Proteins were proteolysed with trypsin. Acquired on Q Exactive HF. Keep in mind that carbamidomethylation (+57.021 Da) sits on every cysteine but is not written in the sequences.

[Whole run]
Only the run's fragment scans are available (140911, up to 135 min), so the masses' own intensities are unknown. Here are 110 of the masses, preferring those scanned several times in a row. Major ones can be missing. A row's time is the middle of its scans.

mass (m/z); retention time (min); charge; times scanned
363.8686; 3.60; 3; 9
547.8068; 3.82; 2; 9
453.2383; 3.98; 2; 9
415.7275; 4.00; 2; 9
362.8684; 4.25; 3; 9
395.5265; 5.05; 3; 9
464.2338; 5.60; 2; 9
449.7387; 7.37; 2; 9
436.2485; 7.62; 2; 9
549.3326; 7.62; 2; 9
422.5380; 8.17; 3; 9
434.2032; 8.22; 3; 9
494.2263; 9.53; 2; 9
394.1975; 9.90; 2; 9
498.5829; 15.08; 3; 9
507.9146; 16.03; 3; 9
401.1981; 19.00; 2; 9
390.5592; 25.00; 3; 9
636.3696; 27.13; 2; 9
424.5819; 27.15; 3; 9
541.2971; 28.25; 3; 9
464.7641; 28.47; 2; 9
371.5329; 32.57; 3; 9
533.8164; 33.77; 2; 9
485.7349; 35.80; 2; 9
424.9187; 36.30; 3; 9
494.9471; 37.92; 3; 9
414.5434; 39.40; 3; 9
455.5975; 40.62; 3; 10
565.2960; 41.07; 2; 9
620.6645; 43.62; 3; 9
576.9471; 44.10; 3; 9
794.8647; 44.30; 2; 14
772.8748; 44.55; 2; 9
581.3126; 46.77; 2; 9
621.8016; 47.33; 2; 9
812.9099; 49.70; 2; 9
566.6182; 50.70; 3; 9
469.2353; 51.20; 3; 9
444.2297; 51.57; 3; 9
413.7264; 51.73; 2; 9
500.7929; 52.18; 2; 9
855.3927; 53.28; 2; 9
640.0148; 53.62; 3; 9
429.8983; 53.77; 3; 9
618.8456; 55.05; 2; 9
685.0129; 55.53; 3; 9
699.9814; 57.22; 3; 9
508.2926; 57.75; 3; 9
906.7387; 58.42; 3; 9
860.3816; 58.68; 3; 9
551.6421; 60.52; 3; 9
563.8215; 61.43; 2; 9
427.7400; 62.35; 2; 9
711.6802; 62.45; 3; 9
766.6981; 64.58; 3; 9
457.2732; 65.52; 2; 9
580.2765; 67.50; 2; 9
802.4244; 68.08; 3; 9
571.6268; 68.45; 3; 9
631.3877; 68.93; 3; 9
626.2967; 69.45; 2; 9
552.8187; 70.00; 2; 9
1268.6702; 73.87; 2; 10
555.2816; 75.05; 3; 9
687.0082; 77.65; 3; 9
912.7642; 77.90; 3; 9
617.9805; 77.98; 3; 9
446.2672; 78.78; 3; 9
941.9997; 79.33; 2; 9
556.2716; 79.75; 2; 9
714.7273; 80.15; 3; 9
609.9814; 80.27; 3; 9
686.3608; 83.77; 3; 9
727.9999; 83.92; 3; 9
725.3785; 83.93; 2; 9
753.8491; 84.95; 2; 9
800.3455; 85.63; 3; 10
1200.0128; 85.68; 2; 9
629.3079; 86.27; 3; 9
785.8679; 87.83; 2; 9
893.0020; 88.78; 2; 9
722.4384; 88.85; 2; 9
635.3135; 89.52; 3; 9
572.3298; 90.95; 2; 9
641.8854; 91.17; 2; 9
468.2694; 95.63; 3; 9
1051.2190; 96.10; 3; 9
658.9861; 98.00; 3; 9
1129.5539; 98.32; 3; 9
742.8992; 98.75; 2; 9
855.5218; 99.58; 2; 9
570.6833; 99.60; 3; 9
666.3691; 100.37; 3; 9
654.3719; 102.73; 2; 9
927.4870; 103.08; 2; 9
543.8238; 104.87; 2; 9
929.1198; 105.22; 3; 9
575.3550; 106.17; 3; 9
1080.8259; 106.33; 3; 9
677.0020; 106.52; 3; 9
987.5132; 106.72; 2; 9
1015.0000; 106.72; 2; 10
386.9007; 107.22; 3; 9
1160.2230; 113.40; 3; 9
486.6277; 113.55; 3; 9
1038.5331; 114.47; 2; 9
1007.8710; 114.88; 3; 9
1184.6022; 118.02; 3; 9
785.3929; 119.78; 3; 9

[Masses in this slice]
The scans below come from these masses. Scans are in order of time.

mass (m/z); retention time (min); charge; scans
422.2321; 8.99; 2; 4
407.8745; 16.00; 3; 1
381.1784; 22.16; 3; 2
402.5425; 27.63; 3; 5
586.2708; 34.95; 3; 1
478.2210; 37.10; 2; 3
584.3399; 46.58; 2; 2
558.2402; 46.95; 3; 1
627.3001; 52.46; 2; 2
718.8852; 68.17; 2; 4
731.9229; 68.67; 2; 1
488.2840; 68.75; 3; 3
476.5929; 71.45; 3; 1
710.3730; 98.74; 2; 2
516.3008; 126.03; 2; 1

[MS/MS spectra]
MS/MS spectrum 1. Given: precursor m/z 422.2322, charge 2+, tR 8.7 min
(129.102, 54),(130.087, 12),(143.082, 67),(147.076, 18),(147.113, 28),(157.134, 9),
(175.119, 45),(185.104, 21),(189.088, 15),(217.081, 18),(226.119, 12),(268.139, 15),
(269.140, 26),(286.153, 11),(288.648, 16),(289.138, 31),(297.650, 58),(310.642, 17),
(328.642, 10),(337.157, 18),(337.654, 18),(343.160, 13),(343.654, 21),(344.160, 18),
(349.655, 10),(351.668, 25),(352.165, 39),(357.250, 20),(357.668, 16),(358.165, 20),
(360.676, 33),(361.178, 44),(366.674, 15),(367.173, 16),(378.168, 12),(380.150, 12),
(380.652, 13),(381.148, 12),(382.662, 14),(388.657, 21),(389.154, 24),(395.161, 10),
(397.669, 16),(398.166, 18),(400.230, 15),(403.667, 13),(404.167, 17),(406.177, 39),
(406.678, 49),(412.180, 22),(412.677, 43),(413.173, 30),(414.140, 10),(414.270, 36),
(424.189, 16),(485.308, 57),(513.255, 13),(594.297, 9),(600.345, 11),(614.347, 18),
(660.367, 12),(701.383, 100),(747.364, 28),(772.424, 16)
Matched peaks:
- y7, 701.383
- b2, 143.082
- y5, 485.308
- y1-H2O, 129.102
- y4, 414.270
- y1, 147.113
- b5-H2O, 412.180
- y3, 357.250
- y6, 614.347
- y8, 772.424
- y1-NH3, 130.087
- int. AGP, 226.119
Suggested sequence: AASEAGPLK
How sure: firm

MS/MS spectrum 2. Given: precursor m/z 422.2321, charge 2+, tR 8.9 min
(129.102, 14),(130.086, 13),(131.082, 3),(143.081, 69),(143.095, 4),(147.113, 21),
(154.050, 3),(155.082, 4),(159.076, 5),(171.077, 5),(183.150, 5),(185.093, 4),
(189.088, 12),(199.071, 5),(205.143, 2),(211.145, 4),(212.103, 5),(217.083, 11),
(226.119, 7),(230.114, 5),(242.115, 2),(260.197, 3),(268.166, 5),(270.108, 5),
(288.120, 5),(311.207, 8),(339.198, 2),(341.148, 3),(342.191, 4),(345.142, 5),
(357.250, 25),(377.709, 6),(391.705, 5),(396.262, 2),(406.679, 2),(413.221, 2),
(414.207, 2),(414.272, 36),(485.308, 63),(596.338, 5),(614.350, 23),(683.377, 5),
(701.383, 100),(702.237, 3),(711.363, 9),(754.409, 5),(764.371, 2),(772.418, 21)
The same precursor as scan 1 and at about the same time. The peaks in common include scan 1's b2, y1, y3, y4, y5, y6, y7 and y8.
Matched peaks:
- y7, 701.383
- b2, 143.081
- y5, 485.308
- y4, 414.272
- y3, 357.250
- y6, 614.350
- y8, 772.418
- y1, 147.113
- y1-H2O, 129.102
- y1-NH3, 130.086
- int. SE-CO, 189.088
- int. SE, 217.083
- int. AGP, 226.119
- y8-H2O++, 377.709
- y6-H2O, 596.338
- b3, 230.114
- int. ASE-H2O, 270.108
- int. SE-H2O, 199.071
- int. PL-CO, 183.150
- int. SEAG, 345.142
- int. ASE, 288.120
- b3-H2O, 212.103
- y7-H2O, 683.377
- y8-H2O, 754.409
- int. GPL, 268.166
- int. AS, 159.076
- int. GP, 155.082
- y7-H2O++, 342.191
- int. PL, 211.145
- int. AS-CO, 131.082
- b4-H2O, 341.148
- y2, 260.197
- y4-H2O, 396.262
Suggested sequence: AASEAGPLK
How sure: firm

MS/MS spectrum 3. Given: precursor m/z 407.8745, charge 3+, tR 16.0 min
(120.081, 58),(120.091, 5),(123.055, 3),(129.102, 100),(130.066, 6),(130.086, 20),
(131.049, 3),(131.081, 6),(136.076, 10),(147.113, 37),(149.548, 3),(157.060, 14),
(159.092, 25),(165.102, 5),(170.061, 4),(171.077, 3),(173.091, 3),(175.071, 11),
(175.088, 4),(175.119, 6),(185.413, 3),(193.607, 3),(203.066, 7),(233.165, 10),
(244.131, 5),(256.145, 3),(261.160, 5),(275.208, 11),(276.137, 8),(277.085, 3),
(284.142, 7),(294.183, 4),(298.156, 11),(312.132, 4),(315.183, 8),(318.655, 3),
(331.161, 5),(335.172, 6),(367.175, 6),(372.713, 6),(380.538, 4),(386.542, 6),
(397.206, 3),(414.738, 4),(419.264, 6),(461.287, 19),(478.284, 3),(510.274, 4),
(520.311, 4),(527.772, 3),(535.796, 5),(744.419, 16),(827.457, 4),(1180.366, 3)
Matched peaks:
- y1-H2O, 129.102
- y1, 147.113
- imm W, 159.092
- y1-NH3, 130.086
- y3, 461.287
- y5, 744.419
- y2, 275.208
- a2, 175.071
- b2, 203.066
- parent-CH4SO+++, 386.542
- y5++, 372.713
- b3, 331.161
- y6-CH4SO, 827.457
- y7++, 510.274
Suggested sequence: SDKM(+15.99)PWWKK
How sure: firm

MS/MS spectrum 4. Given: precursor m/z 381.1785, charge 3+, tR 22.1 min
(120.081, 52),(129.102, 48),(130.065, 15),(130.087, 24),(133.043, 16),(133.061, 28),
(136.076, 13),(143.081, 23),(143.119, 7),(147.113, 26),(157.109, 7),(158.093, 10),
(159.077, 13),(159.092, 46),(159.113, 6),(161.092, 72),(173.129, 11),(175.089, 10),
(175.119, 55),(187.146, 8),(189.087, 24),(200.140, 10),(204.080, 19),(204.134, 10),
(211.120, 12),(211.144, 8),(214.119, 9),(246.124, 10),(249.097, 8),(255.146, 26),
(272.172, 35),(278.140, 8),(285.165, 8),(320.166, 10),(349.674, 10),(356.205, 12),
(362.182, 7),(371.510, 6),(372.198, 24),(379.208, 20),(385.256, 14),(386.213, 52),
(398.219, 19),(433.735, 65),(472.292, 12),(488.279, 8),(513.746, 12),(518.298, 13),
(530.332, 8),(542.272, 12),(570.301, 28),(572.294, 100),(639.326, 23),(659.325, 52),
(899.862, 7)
Matched peaks:
- y7++, 433.735
- y1, 175.119
- imm F, 120.081
- y5, 639.326
- y3, 379.208
- y6++, 398.219
- imm C(cam), 133.043
- imm Y, 136.076
- y4, 542.272
- y8++, 513.746
- y1-NH3, 158.093
- y5++, 320.166
- y3-NH3, 362.182
- y1-H2O, 157.109
Suggested sequence: DCARPYGFR
How sure: firm

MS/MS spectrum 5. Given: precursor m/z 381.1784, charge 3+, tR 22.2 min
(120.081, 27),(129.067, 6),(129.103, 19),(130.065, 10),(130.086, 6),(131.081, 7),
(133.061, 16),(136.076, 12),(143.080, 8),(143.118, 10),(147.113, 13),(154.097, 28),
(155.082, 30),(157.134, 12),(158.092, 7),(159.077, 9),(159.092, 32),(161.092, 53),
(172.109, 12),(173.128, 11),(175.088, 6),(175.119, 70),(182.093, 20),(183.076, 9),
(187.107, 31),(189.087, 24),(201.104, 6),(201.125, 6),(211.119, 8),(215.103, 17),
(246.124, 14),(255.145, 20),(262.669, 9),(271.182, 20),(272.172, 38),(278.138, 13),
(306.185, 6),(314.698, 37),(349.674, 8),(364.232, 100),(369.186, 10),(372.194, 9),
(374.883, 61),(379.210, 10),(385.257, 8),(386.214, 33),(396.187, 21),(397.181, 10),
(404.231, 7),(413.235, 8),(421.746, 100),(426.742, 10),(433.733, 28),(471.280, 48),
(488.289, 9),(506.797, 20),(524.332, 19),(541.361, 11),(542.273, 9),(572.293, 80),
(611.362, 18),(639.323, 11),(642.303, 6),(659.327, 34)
The same precursor as scan 4 and at about the same time. Shared peaks include scan 4's y1, y3, y4, y5 and y7++.
Matched peaks:
- y1, 175.119
- y7++, 433.733
- imm F, 120.081
- imm Y, 136.076
- y5, 639.323
- y3, 379.210
- y4, 542.273
- y1-NH3, 158.092
Suggested sequence: DCARPYGFR
How sure: good

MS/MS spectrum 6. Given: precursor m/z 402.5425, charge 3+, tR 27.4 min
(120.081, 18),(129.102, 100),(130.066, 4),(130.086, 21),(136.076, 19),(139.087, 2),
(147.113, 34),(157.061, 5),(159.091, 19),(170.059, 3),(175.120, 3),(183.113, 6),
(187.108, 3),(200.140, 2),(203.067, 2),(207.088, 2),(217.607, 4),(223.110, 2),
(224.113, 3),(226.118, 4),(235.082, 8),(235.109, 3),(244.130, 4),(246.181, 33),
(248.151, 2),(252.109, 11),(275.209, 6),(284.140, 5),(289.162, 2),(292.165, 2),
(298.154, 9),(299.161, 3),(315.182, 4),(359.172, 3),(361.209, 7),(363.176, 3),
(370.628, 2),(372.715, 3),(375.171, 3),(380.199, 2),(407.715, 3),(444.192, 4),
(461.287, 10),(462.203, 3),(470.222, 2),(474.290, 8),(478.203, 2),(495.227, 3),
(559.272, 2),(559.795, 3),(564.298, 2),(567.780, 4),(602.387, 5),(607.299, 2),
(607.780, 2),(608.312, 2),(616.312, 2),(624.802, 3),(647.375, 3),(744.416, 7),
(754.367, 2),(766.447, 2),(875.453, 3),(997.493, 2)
Against scan 3, this peptide measures about 16.00 Da lighter. Shared peaks include scan 3's b2, y1, y2, y3, y5 and y5++.
Matched peaks:
- y1-H2O, 129.102
- y1, 147.113
- y1-NH3, 130.086
- imm W, 159.091
- y3, 461.287
- y5, 744.416
- y2, 275.209
- b4-H2O, 444.192
- b4, 462.203
- int. DKM, 375.171
- y8++, 559.795
- y5++, 372.715
- y4, 647.375
- y6, 875.453
- int. PWW, 470.222
- b2, 203.067
Suggested sequence: SDKMPWWKK
How sure: firm

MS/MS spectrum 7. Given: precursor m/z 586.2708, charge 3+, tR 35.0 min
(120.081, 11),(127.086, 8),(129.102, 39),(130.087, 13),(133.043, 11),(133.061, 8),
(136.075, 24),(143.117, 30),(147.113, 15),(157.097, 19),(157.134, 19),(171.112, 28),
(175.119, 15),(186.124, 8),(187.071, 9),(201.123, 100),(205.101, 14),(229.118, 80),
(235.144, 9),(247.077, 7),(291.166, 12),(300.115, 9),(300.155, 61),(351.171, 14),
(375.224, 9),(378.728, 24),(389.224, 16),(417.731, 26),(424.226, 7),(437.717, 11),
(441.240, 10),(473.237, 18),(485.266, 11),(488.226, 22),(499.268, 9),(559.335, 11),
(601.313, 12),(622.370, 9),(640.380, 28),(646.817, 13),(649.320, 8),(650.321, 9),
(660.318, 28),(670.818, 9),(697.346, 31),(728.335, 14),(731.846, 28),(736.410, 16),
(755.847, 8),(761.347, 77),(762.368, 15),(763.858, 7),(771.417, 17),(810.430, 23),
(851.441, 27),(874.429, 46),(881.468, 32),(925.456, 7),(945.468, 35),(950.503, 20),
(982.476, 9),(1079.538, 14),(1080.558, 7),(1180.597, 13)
Matched peaks:
- a2, 143.117
- b2, 171.112
- y7, 851.441
- imm Y, 136.075
- y8, 950.503
- y6, 736.410
- y1, 175.119
- y9, 1079.538
- y12++, 728.335
- y10, 1180.597
- imm C(cam), 133.043
- y11++, 670.818
- y5, 622.370
Suggested sequence: VAMDCTEVDNGYKVR
How sure: firm

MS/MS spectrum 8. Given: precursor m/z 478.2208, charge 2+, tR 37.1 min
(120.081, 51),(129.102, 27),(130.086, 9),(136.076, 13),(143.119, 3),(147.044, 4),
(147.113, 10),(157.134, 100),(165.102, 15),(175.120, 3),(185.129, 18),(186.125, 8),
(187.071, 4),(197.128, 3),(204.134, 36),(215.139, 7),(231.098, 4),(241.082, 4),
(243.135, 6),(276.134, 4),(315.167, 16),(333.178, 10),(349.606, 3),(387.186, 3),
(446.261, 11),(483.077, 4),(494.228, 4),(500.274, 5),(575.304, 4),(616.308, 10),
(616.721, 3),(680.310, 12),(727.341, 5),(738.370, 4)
Matched peaks: no ion series assigned
Suggested sequence: unidentified

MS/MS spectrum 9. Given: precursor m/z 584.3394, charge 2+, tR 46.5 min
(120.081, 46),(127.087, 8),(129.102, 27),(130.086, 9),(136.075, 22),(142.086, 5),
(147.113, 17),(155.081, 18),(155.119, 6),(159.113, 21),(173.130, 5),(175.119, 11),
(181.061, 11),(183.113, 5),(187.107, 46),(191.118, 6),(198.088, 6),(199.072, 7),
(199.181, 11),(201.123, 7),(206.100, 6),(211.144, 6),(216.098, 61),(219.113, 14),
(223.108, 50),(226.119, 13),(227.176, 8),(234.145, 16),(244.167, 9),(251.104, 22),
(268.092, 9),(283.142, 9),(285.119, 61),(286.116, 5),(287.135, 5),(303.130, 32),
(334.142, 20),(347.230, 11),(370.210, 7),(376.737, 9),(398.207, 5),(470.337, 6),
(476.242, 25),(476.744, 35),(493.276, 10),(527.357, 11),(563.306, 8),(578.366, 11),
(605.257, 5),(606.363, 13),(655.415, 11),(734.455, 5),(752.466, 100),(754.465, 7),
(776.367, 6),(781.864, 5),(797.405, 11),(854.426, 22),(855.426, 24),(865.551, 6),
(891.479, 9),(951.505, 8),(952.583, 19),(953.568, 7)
Matched peaks:
- y8, 752.466
- b2, 216.098
- b3-H2O, 285.119
- b3, 303.130
- y1-H2O, 129.102
- y10, 952.583
- y1, 147.113
- int. PGA, 226.119
- y5, 527.357
- y7, 655.415
- int. PGAGPI, 493.276
- y8++, 376.737
- int. PGAG, 283.142
- y1-NH3, 130.086
- b2-NH3, 199.072
- y9, 865.551
- y4, 470.337
- b2-H2O, 198.088
- b4-H2O, 398.207
Suggested sequence: SQSLPGAGPIIK
How sure: firm

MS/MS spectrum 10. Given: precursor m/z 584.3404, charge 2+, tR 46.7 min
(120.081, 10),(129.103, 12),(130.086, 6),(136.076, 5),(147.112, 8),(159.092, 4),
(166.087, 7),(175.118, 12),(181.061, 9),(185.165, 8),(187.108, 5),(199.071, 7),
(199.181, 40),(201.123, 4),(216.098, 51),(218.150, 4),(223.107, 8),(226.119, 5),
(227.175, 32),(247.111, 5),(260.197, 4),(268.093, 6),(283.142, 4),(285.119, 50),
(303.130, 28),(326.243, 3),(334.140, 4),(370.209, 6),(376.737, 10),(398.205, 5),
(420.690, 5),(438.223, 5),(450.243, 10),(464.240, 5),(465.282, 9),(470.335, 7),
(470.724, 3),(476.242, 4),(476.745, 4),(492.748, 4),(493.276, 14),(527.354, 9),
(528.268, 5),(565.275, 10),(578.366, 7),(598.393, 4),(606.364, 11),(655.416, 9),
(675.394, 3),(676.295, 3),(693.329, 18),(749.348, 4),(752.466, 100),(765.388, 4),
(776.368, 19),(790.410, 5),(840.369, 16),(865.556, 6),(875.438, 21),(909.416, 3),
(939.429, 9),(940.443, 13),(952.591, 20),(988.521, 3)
The same precursor as scan 9 and at about the same time. Recurring here: scan 9's y1, y4, y5, y7, y8, y8++, y9 and y10.
Matched peaks:
- y8, 752.466
- b2, 216.098
- b3-H2O, 285.119
- int. II-CO, 199.181
- int. II, 227.175
- b3, 303.130
- y10, 952.591
- int. PGAGPI, 493.276
- y1-H2O, 129.103
- y8++, 376.737
- y5, 527.354
- y7, 655.416
- y1, 147.112
- b2-NH3, 199.071
- y4, 470.335
- y1-NH3, 130.086
- y9, 865.556
- int. PGA, 226.119
- b4-H2O, 398.205
- y6, 598.393
- y2, 260.197
- int. PGAG, 283.142
- int. SL, 201.123
Suggested sequence: SQSLPGAGPIIK
How sure: firm

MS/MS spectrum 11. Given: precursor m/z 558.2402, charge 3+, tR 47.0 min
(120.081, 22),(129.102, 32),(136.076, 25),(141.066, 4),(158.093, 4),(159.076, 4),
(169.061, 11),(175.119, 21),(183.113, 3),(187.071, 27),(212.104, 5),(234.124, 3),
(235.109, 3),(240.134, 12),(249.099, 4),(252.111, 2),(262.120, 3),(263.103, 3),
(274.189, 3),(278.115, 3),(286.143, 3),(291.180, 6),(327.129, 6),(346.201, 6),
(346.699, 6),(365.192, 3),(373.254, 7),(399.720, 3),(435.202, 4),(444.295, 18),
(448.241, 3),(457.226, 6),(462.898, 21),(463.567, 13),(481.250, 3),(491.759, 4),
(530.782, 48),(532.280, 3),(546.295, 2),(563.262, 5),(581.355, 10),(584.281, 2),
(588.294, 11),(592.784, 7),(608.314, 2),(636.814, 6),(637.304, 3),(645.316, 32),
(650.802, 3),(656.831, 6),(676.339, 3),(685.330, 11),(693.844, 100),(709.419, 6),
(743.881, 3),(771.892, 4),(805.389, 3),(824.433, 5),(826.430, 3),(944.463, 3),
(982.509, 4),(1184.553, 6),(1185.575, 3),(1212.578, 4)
Matched peaks: no ion series assigned
Suggested sequence: unknown

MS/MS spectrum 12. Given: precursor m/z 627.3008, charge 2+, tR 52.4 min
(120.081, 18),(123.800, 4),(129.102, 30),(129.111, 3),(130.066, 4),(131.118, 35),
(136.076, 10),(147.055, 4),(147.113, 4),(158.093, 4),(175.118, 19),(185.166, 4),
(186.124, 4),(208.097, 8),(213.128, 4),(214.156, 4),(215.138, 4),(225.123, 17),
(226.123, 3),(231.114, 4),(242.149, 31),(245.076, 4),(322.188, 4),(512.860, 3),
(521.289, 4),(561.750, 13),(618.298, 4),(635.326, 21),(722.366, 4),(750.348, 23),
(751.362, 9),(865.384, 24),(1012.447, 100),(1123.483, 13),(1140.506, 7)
Matched peaks:
- y8, 1012.447
- b2, 242.149
- y7, 865.384
- y6, 750.348
- y5, 635.326
- y1, 175.118
- imm F, 120.081
- b2-NH3, 225.123
- y9-H2O++, 561.750
- y9-NH3, 1123.483
- y9, 1140.506
- y1-NH3, 158.093
- y4, 521.289
- parent-H2O++, 618.298
- y2, 322.188
- a2, 214.156
Suggested sequence: IQFDDNAQFR
How sure: firm

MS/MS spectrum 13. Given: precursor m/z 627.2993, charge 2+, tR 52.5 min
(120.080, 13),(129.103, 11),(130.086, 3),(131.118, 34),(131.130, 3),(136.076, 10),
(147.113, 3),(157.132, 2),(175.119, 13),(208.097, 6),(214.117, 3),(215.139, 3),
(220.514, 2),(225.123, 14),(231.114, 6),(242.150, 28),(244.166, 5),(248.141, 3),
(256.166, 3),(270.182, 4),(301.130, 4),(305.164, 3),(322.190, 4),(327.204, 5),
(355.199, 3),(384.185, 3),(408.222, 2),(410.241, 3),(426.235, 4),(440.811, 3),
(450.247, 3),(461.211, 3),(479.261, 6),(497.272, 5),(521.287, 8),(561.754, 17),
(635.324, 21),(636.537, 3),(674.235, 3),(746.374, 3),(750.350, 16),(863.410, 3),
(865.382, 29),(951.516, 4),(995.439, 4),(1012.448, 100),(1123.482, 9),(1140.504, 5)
Same precursor as scan 12 and at about the same time. The peaks in common include that scan's y1, y2, y4, y5, y6, y7, y8 and y9.
Matched peaks:
- y8, 1012.448
- y7, 865.382
- b2, 242.150
- y5, 635.324
- y9-H2O++, 561.754
- y6, 750.350
- b2-NH3, 225.123
- y1, 175.119
- imm F, 120.080
- y9-NH3, 1123.482
- y4, 521.287
- y9, 1140.504
- y2, 322.190
- y8-NH3, 995.439
- y2-NH3, 305.164
- y3, 450.247
- int. NAQF, 461.211
Suggested sequence: IQFDDNAQFR
How sure: firm

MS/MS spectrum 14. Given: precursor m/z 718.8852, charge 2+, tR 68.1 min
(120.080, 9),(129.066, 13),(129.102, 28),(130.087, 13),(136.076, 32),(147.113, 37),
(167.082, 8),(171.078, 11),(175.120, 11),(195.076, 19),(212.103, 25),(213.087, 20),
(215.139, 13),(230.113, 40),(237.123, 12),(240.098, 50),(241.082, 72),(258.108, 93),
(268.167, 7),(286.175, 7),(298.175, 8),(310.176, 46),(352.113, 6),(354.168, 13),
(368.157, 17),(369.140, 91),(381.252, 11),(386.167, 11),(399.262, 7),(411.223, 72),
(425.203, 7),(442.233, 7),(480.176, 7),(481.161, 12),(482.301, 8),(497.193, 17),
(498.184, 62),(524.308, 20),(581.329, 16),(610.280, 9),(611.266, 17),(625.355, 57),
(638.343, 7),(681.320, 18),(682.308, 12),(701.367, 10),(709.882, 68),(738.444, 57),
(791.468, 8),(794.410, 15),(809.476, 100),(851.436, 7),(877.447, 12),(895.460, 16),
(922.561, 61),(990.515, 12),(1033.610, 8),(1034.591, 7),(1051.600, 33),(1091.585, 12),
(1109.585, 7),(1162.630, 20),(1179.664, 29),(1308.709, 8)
Matched peaks:
- y7, 809.476
- b2, 258.108
- b3-NH3, 369.140
- b2-NH3, 241.082
- y3, 411.223
- parent-H2O++, 709.882
- b4-NH3, 498.184
- y8, 922.561
- y5, 625.355
- y6, 738.444
- b2-H2O, 240.098
- y2, 310.176
- a2, 230.113
- y1, 147.113
- y9, 1051.600
- imm Y, 136.076
- y10, 1179.664
- y1-H2O, 129.102
- y10-NH3, 1162.630
- y4, 524.308
- b6-H2O, 681.320
- b5-NH3, 611.266
- b3-H2O, 368.157
- b8-H2O, 895.460
- y10-H2O++, 581.329
- b7-H2O, 794.410
- y1-NH3, 130.087
- int. LT, 215.139
- b6-NH3, 682.308
- b3, 386.167
- b5-H2O, 610.280
- y11, 1308.709
- y7-H2O, 791.468
- int. ALT, 286.175
- int. LALT, 399.262
- b10-H2O, 1109.585
- int. ALT-H2O, 268.167
- int. QELA, 442.233
Suggested sequence: QEQELALTITYK
How sure: firm

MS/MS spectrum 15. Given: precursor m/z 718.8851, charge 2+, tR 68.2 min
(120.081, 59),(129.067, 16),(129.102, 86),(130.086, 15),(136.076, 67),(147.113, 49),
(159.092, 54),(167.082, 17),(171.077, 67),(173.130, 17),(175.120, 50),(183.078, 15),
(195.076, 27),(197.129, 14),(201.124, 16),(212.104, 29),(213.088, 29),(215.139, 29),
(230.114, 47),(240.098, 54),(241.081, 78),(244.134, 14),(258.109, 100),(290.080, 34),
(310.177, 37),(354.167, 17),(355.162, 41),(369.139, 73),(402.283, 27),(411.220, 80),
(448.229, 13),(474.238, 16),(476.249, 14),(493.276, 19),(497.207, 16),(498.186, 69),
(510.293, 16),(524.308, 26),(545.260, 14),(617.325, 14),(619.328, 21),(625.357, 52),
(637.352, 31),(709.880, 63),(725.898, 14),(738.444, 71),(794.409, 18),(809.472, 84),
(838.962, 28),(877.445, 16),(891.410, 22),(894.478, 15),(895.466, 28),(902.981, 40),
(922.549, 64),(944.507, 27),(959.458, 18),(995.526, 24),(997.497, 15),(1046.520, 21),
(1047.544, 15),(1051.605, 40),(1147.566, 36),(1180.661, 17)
Same precursor as scan 14 and at about the same time. The peaks in common include scan 14's y1, y2, y3, y4, y5, y6, y7 and y9.
Matched peaks:
- b2, 258.109
- y1-H2O, 129.102
- y7, 809.472
- y3, 411.220
- b2-NH3, 241.081
- b3-NH3, 369.139
- y6, 738.444
- b4-NH3, 498.186
- imm Y, 136.076
- parent-H2O++, 709.880
- b2-H2O, 240.098
- y5, 625.357
- y1, 147.113
- a2, 230.114
- y9, 1051.605
- y2, 310.177
- int. LT, 215.139
- y4, 524.308
- b7-H2O, 794.409
- y1-NH3, 130.086
- int. LT-H2O, 197.129
Suggested sequence: QEQELALTITYK
How sure: firm

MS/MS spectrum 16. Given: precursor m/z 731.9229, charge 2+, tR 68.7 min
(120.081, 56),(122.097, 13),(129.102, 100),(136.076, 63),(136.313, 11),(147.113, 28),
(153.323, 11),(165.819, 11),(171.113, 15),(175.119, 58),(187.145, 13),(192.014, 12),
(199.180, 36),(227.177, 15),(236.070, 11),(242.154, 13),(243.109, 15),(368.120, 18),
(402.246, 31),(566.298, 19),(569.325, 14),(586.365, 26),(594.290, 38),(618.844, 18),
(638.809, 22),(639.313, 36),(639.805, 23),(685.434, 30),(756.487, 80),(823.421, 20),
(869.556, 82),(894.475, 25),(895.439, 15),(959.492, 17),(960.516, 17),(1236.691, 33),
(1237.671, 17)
Matched peaks:
- y8, 869.556
- y7, 756.487
- y1, 175.119
- b5, 594.290
- a2, 199.180
- y11, 1236.691
- y6, 685.434
- y5, 586.365
- a5, 566.298
- int. DDH, 368.120
- y11++, 618.844
- b2, 227.177
Suggested sequence: LIDDHLAVQGIIR
How sure: firm

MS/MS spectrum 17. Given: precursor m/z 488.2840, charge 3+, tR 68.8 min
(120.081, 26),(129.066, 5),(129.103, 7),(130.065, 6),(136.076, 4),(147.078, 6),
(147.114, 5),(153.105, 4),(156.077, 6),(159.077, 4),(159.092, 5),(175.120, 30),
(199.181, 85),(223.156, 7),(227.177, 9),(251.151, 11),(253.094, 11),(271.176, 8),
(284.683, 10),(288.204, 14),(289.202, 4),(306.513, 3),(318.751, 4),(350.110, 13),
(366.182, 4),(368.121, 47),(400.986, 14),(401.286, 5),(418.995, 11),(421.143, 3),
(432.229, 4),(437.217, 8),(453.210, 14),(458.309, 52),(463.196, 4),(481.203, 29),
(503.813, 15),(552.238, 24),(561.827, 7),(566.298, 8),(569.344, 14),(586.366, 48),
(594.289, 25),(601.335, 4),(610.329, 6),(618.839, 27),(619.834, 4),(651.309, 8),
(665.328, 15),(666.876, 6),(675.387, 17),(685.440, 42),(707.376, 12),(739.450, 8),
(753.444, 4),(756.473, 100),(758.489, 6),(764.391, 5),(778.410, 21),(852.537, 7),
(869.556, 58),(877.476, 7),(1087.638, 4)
The same neutral mass as scan 16, in a different charge state and at about the same time. Recurring here: scan 16's b2, b5, y1, y5, y6, y7, y8 and y11++.
Matched peaks:
- y7, 756.473
- a2, 199.181
- y8, 869.556
- y4, 458.309
- y5, 586.366
- int. DDH, 368.121
- y6, 685.440
- y1, 175.120
- int. IDDH, 481.203
- y11++, 618.839
- b5, 594.289
- b7, 778.410
- y12++, 675.387
- y9++, 503.813
- y2, 288.204
- y5-NH3, 569.344
- b6, 707.376
- int. DH, 253.094
- int. HL, 251.151
- b2, 227.177
- y7-NH3, 739.450
- a5, 566.298
- y2-NH3, 271.176
- int. DHLA, 437.217
- y8-NH3, 852.537
- int. HL-CO, 223.156
- b8, 877.476
- y12-NH3++, 666.876
- y11-NH3++, 610.329
- y3, 401.286
Suggested sequence: LIDDHLAVQGIIR
How sure: firm

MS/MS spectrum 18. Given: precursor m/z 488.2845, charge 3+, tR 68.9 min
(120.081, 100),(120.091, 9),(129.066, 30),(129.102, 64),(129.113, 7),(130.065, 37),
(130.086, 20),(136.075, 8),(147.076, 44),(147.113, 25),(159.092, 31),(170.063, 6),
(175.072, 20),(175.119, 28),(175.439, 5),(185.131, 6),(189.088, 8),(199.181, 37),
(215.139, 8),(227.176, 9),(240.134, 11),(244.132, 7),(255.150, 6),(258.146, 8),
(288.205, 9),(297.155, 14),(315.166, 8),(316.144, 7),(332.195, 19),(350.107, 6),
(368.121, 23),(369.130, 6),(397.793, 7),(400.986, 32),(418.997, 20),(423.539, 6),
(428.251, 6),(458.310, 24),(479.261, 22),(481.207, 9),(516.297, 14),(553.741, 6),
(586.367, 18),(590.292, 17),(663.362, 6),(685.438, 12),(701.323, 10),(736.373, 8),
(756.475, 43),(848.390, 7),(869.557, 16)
The same neutral mass as scan 16, in a different charge state and at about the same time. The peaks in common include that scan's b2, y1, y5, y6, y7 and y8.
Matched peaks:
- y7, 756.475
- a2, 199.181
- y1, 175.119
- y4, 458.310
- int. DDH, 368.121
- y5, 586.367
- y8, 869.557
- y6, 685.438
- int. IDDH, 481.207
- y2, 288.205
- b2, 227.176
- imm R, 129.113
Suggested sequence: LIDDHLAVQGIIR
How sure: firm

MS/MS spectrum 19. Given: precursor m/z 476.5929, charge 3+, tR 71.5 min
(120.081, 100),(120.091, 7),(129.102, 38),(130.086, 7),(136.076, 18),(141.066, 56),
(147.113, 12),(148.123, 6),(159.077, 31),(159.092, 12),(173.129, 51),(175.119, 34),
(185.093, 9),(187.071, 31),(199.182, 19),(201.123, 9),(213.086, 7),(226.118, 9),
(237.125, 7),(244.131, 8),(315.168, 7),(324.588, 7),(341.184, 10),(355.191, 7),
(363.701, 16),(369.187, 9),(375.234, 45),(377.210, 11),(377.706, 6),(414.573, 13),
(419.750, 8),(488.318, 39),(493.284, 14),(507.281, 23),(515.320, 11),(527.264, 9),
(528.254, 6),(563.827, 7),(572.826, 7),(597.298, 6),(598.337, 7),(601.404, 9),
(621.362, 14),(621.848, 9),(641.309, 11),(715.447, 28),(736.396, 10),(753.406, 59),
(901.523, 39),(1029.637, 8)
Matched peaks:
- y3, 375.234
- y4, 488.318
- y7, 901.523
- y1, 175.119
- b2, 187.071
- a2, 159.077
- y6, 715.447
- y10+++, 414.573
- imm W, 159.092
- y8++, 515.320
- int. PDK, 341.184
- b9++, 527.264
- y5, 601.404
- y9-H2O++, 563.827
- y9++, 572.826
Suggested sequence: ADPDKWNIISLR
How sure: firm

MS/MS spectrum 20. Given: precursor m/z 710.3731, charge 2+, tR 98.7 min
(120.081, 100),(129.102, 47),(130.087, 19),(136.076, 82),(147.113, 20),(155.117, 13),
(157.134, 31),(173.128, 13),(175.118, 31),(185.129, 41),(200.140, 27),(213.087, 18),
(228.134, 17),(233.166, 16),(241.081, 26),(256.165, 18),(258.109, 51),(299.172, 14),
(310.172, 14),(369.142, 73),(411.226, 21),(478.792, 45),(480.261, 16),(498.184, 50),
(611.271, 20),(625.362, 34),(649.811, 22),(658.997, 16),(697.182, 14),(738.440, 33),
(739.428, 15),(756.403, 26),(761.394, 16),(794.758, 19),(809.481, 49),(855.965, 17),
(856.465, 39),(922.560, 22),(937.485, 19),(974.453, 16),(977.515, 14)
Against scan 15, the neutral mass is about 17.02 Da lighter. Recurring here: scan 15's y1, y2, y3, y5, y6 and y7. Shifted by that mass: scan 15's b2 to 241.081.
Matched peaks:
- imm Y, 136.076
- b3, 369.142
- int. EQ, 258.109
- b4, 498.184
- y7, 809.481
- y1-H2O, 129.102
- int. LA, 185.129
- y5, 625.362
- y6, 738.440
- int. LA-CO, 157.134
- b2, 241.081
- y8, 922.560
- y3, 411.226
- y1, 147.113
- b5, 611.271
- y1-NH3, 130.087
- a2, 213.087
- y2, 310.172
Suggested sequence: (-17.03)-QEQELALTITYK
How sure: firm

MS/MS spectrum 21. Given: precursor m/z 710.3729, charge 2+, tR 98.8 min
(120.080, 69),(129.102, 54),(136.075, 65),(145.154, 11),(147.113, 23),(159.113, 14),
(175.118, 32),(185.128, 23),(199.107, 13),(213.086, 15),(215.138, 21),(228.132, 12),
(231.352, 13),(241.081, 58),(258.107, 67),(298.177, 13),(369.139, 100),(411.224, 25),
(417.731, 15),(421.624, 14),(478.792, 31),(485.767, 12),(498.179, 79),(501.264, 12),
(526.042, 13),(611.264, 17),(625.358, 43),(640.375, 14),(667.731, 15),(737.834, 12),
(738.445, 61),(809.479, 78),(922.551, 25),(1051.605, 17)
The same precursor as scan 20 and at about the same time. Shared peaks include that scan's b4, b5, y1, y3, y5, y6, y7 and y8.
Matched peaks:
- b3, 369.139
- b4, 498.179
- y7, 809.479
- int. EQ, 258.107
- imm Y, 136.075
- y6, 738.445
- b2, 241.081
- y1-H2O, 129.102
- y5, 625.358
- y3, 411.224
- y8, 922.551
- y1, 147.113
- int. LA, 185.128
- int. LT, 215.138
- y9, 1051.605
- b5, 611.264
- a2, 213.086
Suggested sequence: (-17.03)-QEQELALTITYK
How sure: firm

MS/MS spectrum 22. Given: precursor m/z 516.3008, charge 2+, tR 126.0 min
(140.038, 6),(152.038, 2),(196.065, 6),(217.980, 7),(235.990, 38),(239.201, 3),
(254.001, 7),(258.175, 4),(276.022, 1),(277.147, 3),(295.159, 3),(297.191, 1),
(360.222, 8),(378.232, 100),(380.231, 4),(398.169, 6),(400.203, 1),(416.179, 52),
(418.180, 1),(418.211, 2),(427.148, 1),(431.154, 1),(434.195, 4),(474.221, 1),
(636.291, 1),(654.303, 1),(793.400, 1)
Matched peaks: no ion series assigned
Suggested sequence: unassigned

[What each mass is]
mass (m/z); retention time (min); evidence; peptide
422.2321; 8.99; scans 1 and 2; AASEAGPLK
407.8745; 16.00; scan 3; SDKM(+15.99)PWWKK
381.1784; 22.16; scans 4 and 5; DCARPYGFR
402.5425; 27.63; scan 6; SDKMPWWKK
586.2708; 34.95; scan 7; VAMDCTEVDNGYKVR
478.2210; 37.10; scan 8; unknown
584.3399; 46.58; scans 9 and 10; SQSLPGAGPIIK
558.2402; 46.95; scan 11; unknown
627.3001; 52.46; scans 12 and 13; IQFDDNAQFR
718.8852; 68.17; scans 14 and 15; QEQELALTITYK
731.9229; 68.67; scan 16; LIDDHLAVQGIIR
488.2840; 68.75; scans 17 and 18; LIDDHLAVQGIIR
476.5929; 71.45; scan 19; ADPDKWNIISLR
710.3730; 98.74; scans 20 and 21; (-17.03)-QEQELALTITYK
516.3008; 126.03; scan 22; unknown